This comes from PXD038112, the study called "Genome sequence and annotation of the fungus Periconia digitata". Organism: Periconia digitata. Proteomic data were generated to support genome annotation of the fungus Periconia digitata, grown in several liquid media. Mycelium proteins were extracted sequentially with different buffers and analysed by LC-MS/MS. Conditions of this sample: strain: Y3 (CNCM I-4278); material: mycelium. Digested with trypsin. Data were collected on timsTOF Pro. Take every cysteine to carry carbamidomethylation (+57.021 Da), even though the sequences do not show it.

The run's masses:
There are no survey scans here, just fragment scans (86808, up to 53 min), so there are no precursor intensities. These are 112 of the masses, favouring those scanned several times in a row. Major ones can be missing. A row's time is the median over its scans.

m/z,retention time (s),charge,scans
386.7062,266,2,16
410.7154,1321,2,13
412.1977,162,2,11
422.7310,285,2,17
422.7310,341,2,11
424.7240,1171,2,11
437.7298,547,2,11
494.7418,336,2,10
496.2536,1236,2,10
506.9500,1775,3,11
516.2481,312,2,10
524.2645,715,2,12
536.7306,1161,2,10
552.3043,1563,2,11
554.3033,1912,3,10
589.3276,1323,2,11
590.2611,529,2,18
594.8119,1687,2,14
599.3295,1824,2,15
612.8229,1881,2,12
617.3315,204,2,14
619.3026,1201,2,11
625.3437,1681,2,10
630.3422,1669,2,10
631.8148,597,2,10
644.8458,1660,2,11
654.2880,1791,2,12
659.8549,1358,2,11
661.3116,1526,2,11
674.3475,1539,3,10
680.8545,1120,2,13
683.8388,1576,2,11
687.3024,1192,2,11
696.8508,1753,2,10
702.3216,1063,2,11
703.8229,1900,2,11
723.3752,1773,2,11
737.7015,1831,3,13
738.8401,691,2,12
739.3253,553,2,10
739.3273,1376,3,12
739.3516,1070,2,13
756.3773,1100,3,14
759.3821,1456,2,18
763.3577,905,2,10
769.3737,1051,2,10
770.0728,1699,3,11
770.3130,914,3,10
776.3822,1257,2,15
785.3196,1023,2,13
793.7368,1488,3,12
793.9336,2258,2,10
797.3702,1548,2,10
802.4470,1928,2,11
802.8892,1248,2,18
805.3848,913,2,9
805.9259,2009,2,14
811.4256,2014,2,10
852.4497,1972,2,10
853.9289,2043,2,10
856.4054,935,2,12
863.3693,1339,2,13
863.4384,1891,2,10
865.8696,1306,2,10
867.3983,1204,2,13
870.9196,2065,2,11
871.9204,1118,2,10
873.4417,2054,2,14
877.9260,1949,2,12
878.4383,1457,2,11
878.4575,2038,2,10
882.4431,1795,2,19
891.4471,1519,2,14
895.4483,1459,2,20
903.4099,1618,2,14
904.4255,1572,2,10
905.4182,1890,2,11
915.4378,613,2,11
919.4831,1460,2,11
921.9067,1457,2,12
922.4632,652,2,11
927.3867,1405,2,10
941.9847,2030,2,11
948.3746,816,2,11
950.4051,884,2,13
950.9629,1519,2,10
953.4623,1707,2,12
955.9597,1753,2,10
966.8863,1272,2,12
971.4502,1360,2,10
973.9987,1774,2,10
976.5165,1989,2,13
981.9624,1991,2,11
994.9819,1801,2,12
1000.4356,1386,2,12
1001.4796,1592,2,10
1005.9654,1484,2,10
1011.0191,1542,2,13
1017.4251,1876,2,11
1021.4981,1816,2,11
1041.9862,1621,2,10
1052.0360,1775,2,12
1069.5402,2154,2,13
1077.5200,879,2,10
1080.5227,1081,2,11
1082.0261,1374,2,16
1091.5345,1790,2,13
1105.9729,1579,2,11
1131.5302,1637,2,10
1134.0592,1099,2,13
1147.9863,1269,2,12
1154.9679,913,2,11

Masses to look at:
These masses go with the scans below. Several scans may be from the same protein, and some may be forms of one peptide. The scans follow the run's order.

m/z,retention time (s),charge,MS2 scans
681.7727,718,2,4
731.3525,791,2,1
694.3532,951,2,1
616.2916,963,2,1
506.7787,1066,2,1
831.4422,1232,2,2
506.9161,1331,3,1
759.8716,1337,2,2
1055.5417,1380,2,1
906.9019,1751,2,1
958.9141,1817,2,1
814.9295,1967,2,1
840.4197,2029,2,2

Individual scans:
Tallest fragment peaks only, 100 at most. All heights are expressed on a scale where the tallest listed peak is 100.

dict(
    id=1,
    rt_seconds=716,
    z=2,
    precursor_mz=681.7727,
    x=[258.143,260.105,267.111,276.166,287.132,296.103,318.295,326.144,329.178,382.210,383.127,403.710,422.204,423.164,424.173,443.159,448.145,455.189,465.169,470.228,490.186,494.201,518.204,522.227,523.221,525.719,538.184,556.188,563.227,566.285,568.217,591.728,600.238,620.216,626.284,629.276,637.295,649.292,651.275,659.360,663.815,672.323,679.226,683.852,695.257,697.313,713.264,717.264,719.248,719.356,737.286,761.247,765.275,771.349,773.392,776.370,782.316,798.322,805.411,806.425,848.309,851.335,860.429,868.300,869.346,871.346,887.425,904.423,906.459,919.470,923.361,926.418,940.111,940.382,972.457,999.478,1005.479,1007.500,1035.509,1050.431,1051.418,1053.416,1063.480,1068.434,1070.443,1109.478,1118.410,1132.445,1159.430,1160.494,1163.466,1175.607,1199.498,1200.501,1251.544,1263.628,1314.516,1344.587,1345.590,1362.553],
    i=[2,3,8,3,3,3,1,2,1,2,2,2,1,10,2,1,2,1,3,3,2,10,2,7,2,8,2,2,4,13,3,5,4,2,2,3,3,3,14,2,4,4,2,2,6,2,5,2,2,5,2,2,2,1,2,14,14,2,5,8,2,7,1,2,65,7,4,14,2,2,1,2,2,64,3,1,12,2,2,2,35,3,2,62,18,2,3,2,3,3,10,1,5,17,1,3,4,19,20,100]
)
Ranked matches:
  YMQASMESCAGK [0.99]
Labelled peaks: 258.143 is y(3)-NH3 | 260.105 is int(MQ) | 267.111 is a(2) | 287.132 is int(QAS) | 326.144 is y(6) 2+ | 423.164 is b(3) | 448.145 is int(ESCA) | 494.201 is b(4) | 522.227 is y(5) | 525.719 is y(10)-H2O 2+ | 563.227 is b(5)-H2O | 591.728 is y(11)-NH3 2+ | 600.238 is y(11) 2+ | 651.275 is y(6) | 695.257 is b(6)-NH3 | 782.316 is y(7) | 851.335 is y(8)-H2O | 869.346 is y(8) | 923.361 is y(9)-NH3 | 940.382 is y(9) | 1050.431 is y(10)-H2O | 1051.418 is y(10)-NH3 | 1068.434 is y(10) | 1159.430 is b(10) | 1199.498 is y(11)

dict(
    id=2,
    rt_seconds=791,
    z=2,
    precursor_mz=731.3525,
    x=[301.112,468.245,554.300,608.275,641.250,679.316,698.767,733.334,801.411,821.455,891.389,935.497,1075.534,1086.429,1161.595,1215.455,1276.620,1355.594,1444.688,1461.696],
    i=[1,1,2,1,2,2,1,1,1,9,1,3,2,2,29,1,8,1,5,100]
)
Ranked matches:
  NADPENPAVHIER [0.90]
Labelled peaks: 301.112 is b(3) | 554.300 is y(4) | 641.250 is b(6) | 821.455 is y(7) | 935.497 is y(8) | 1161.595 is y(10) | 1276.620 is y(11) | 1461.696 is prec

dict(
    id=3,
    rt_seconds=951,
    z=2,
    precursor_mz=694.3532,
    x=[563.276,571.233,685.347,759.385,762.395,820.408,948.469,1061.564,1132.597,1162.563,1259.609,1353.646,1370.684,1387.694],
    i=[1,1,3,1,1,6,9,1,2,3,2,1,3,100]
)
Ranked matches:
  KPADITELDETR [0.60]
  something unlisted [0.40]
Labelled peaks: 685.347 is prec-H2O 2+ | 1162.563 is y(10) | 1259.609 is y(11)

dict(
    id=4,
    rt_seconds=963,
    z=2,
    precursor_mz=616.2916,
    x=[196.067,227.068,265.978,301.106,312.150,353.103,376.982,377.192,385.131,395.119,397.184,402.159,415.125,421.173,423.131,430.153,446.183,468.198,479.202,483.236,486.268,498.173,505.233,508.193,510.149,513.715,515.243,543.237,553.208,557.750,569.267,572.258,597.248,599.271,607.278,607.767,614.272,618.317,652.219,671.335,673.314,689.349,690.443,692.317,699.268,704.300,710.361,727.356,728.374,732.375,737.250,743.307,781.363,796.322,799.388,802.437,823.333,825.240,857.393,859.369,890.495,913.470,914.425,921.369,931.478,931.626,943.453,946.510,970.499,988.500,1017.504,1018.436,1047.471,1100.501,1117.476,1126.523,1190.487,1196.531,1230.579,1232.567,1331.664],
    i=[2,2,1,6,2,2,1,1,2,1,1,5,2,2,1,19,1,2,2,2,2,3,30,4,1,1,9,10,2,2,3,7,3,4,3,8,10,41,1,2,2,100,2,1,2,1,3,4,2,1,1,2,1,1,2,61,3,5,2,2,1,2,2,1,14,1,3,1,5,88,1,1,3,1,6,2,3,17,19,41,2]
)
Ranked matches:
  DQGEIAIESNR [0.99]
Labelled peaks: 402.159 is a(4) | 430.153 is b(4) | 505.233 is y(4) | 515.243 is a(5) | 543.237 is b(5) | 597.248 is b(6)-NH3 | 614.272 is b(6) | 618.317 is y(5) | 689.349 is y(6) | 727.356 is b(7) | 802.437 is y(7) | 913.470 is y(8)-H2O | 931.478 is y(8) | 988.500 is y(9)

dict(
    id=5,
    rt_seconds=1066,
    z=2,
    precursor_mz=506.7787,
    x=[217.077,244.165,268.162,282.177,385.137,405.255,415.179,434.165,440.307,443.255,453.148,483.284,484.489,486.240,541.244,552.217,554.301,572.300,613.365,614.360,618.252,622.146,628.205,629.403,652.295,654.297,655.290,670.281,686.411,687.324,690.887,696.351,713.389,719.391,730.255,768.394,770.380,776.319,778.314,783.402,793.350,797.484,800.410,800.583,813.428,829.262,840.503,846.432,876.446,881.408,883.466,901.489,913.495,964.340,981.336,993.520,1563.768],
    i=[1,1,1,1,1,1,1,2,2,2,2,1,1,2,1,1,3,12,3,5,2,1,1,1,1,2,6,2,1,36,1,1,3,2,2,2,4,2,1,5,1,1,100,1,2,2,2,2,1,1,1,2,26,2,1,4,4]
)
Ranked matches:
  VLLDEGPAAK [0.99]
Labelled peaks: 415.179 is int(LDEG) | 443.255 is y(5) | 572.300 is y(6) | 687.324 is y(7) | 800.410 is y(8) | 913.495 is y(9)

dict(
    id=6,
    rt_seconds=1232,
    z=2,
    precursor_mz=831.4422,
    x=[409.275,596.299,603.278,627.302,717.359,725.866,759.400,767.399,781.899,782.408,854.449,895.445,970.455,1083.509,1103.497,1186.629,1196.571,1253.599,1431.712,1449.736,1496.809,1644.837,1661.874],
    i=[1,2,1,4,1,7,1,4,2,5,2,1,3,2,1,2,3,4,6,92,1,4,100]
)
Ranked matches:
  VLPVGLNDSPGHETVK [0.99]
Labelled peaks: 409.275 is b(4) | 596.299 is y(5)-NH3 | 627.302 is y(12) 2+ | 767.399 is y(7) | 781.899 is y(15) 2+ | 854.449 is y(8) | 1083.509 is y(10) | 1186.629 is b(12) | 1196.571 is y(11) | 1253.599 is y(12) | 1431.712 is y(14)-H2O | 1449.736 is y(14) | 1661.874 is prec

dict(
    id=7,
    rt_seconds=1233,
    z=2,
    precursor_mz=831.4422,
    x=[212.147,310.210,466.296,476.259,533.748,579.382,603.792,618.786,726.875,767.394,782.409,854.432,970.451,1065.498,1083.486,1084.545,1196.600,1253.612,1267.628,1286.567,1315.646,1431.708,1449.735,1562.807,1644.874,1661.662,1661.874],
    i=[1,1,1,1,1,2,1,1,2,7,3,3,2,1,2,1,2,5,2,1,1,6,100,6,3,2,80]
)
The same precursor as scan 6 and at about the same time. The peaks in common include that scan's y(7), y(8), y(10), y(12) and y(14).
Ranked matches:
  VLPVGLNDSPGHETVK [0.99]
Labelled peaks: 310.210 is b(3) | 466.296 is b(5) | 476.259 is y(4) | 533.748 is y(10)-NH3 2+ | 579.382 is b(6) | 618.786 is y(12)-NH3 2+ | 767.394 is y(7) | 854.432 is y(8) | 1065.498 is y(10)-H2O | 1083.486 is y(10) | 1196.600 is y(11) | 1253.612 is y(12) | 1315.646 is b(13) | 1431.708 is y(14)-H2O | 1449.735 is y(14) | 1562.807 is y(15) | 1661.874 is prec

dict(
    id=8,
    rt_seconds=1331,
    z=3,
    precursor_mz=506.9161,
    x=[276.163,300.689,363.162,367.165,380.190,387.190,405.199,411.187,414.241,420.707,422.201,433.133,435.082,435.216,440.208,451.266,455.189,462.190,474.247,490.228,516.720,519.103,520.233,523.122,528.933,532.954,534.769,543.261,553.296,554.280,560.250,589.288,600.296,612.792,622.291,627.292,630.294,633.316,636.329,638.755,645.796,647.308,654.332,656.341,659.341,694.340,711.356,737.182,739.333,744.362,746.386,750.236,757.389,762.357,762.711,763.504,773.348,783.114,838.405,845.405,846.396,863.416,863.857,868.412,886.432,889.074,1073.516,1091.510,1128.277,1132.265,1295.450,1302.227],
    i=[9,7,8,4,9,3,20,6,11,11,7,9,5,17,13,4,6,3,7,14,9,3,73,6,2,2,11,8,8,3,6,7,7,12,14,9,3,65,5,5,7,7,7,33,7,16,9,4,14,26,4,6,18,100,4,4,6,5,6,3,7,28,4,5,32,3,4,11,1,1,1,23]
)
Ranked matches:
  MKPADITELDETR [0.99]
Labelled peaks: 276.163 is y(2) | 387.190 is y(3)-H2O | 405.199 is y(3) | 435.216 is b(8)-NH3 2+ | 520.233 is y(4) | 543.261 is b(5) | 622.291 is b(11) 2+ | 627.292 is int(PADITE) | 630.294 is y(11) 2+ | 633.316 is y(5) | 656.341 is b(6) | 694.340 is y(12) 2+ | 744.362 is y(6)-H2O | 757.389 is b(7) | 762.357 is y(6) | 845.405 is y(7)-H2O | 846.396 is y(7)-NH3 | 863.416 is y(7) | 868.412 is b(8)-H2O | 886.432 is b(8) | 1073.516 is y(9)-H2O | 1091.510 is y(9)

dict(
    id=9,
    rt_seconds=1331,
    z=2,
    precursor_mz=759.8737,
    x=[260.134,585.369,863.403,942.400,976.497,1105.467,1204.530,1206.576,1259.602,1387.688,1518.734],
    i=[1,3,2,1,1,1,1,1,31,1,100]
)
Ranked matches:
  MKPADITELDETR [0.90]
Labelled peaks: 863.403 is y(7) | 976.497 is y(8) | 1259.602 is y(11) | 1387.688 is y(12)

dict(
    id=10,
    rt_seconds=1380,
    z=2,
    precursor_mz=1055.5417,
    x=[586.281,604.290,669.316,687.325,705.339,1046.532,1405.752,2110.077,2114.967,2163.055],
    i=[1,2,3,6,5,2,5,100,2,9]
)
Ranked matches:
  TAATSATTPAGTSTVSTVASTVK [0.60]
  something unlisted [0.40]
Labelled peaks: 586.281 is b(7)-H2O | 604.290 is b(7) | 687.325 is b(8)-H2O | 705.339 is b(8) | 1046.532 is prec-H2O 2+ | 1405.752 is y(15) | 2110.077 is prec

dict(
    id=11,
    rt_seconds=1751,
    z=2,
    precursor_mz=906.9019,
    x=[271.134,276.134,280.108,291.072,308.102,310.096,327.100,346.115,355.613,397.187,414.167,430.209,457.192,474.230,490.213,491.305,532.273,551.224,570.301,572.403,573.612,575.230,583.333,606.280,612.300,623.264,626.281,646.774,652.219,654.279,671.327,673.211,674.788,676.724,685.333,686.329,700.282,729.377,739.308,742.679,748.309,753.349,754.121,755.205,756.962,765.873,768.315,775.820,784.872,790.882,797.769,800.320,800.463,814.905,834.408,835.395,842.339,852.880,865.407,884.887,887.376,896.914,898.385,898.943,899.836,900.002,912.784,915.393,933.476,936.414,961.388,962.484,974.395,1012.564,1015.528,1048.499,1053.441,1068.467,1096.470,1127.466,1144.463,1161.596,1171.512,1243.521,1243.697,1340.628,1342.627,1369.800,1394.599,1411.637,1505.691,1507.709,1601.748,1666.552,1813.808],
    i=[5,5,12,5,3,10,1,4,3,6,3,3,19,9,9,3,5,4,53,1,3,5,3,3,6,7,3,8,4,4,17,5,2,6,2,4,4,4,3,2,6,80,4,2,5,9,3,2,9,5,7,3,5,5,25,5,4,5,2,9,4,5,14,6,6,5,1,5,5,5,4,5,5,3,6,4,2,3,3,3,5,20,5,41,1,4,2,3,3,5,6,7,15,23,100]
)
Ranked matches:
  FCPSCLDVYTPPNSR [0.80]
  something unlisted [0.20]
Labelled peaks: 280.108 is a(2) | 308.102 is b(2) | 570.301 is y(5) | 652.219 is b(5) | 753.349 is y(13) 2+ | 834.408 is y(7) | 898.385 is prec-NH3 2+ | 933.476 is y(8) | 961.388 is b(8)-H2O | 1048.499 is y(9) | 1161.596 is y(10) | 1243.521 is b(10) | 1505.691 is y(13)

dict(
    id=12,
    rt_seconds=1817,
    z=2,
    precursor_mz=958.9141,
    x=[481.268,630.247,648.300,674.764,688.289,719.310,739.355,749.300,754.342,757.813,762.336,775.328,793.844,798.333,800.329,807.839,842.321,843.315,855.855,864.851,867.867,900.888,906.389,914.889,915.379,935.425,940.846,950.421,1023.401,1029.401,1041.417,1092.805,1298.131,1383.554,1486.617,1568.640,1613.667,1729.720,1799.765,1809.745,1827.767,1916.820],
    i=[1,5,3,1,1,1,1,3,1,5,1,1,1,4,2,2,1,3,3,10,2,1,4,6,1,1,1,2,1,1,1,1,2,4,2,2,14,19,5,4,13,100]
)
Ranked matches:
  EGDGDRPDAQDLNMVDVA [0.99]
Labelled peaks: 630.247 is b(6) | 648.300 is y(6) | 749.300 is b(14)-NH3 2+ | 757.813 is b(14) 2+ | 798.333 is b(15)-H2O 2+ | 842.321 is b(8) | 855.855 is b(16)-H2O 2+ | 864.851 is b(16) 2+ | 950.421 is prec-NH3 2+ | 1023.401 is b(10)-H2O | 1041.417 is b(10) | 1383.554 is b(13) | 1613.667 is b(15) | 1799.765 is a(17) | 1809.745 is b(17)-H2O | 1827.767 is b(17) | 1916.820 is prec

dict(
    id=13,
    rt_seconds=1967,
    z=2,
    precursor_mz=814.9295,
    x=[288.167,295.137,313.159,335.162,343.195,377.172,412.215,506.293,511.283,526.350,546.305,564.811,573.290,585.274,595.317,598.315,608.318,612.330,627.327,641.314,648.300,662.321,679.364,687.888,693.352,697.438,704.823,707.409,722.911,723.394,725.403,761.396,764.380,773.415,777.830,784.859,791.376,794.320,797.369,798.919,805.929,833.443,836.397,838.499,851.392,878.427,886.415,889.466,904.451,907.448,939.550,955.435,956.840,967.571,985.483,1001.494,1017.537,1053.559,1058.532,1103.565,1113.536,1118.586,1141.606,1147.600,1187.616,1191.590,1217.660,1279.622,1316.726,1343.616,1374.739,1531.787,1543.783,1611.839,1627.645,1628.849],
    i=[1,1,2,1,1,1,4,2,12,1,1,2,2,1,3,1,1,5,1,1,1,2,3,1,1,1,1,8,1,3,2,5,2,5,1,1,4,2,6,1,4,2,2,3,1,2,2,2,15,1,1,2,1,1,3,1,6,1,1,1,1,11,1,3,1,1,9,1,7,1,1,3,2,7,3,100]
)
Ranked matches: unassigned

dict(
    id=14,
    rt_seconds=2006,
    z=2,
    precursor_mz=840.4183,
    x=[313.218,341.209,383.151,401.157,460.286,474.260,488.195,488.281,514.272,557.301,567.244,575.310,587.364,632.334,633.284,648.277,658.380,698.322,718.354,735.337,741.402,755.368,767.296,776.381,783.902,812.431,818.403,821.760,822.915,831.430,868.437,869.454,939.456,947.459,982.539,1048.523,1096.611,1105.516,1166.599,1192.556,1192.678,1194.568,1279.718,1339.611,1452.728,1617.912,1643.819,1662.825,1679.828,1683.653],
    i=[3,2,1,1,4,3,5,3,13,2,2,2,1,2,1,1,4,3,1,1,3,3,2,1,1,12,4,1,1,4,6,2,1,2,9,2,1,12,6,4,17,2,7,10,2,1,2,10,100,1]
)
Ranked matches:
  VGAIFSGTECAIEGLR [0.99]
Labelled peaks: 313.218 is a(4) | 341.209 is b(4) | 460.286 is a(5) | 474.260 is y(4) | 488.281 is b(5) | 557.301 is b(6)-H2O | 575.310 is b(6) | 632.334 is b(7) | 658.380 is y(6) | 818.403 is y(7) | 947.459 is y(8) | 1105.516 is y(10) | 1192.556 is y(11) | 1339.611 is y(12) | 1679.828 is prec

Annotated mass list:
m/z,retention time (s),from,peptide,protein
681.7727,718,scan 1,YMQASMESCAGK,Mitochondrial import inner membrane translocase subunit TIM22 (A0A9W4XLZ2)
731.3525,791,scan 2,NADPENPAVHIER,Hypervirulence associated protein TUDOR domain-containing protein (A0A9W4XVX3)
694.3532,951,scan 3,KPADITELDETR (uncertain),"Casein kinase II subunit beta (A0A9W4U3V5), if the peptide is right"
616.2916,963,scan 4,DQGEIAIESNR,Hypervirulence associated protein TUDOR domain-containing protein (A0A9W4XVX3)
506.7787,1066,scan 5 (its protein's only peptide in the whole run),VLLDEGPAAK,Sas10 C-terminal domain-containing protein (A0A9W4XGJ9) (rests on one peptide)
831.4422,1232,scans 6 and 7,VLPVGLNDSPGHETVK,Casein kinase II subunit beta (A0A9W4U3V5)
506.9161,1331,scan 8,MKPADITELDETR,Casein kinase II subunit beta (A0A9W4U3V5)
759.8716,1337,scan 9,MKPADITELDETR,Casein kinase II subunit beta (A0A9W4U3V5)
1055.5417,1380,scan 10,TAATSATTPAGTSTVSTVASTVK (uncertain),"Mitochondrial import inner membrane translocase subunit TIM22 (A0A9W4XLZ2), if the peptide is right"
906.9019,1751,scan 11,FCPSCLDVYTPPNSR (uncertain),"Casein kinase II subunit beta (A0A9W4U3V5), if the peptide is right"
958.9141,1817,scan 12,EGDGDRPDAQDLNMVDVA,Casein kinase II subunit beta (A0A9W4U3V5)
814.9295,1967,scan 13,unassigned,-
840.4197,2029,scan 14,VGAIFSGTECAIEGLR,Mitochondrial import inner membrane translocase subunit TIM22 (A0A9W4XLZ2)

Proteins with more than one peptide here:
- Scans 1 and 14: 2 peptides of Mitochondrial import inner membrane translocase subunit TIM22 (PDIGIT_LOCUS2977, A0A9W4XLZ2). These scans cover residues 28-39 and 175-190 of its 248 residues. Scan 10 may belong here too.
- Scans 2 and 4: 2 peptides of Hypervirulence associated protein TUDOR domain-containing protein (PDIGIT_LOCUS13147, A0A9W4XVX3). These scans cover residues 30-40 and 47-59 of its 258 residues.
- Scans 6, 7, 8, 9 and 12: 3 peptides of Casein kinase II subunit beta (PDIGIT_LOCUS895, A0A9W4U3V5). These scans cover residues 153-168, 254-266 and 273-290 of its 326 residues. Scans 3 and 11 may belong here too.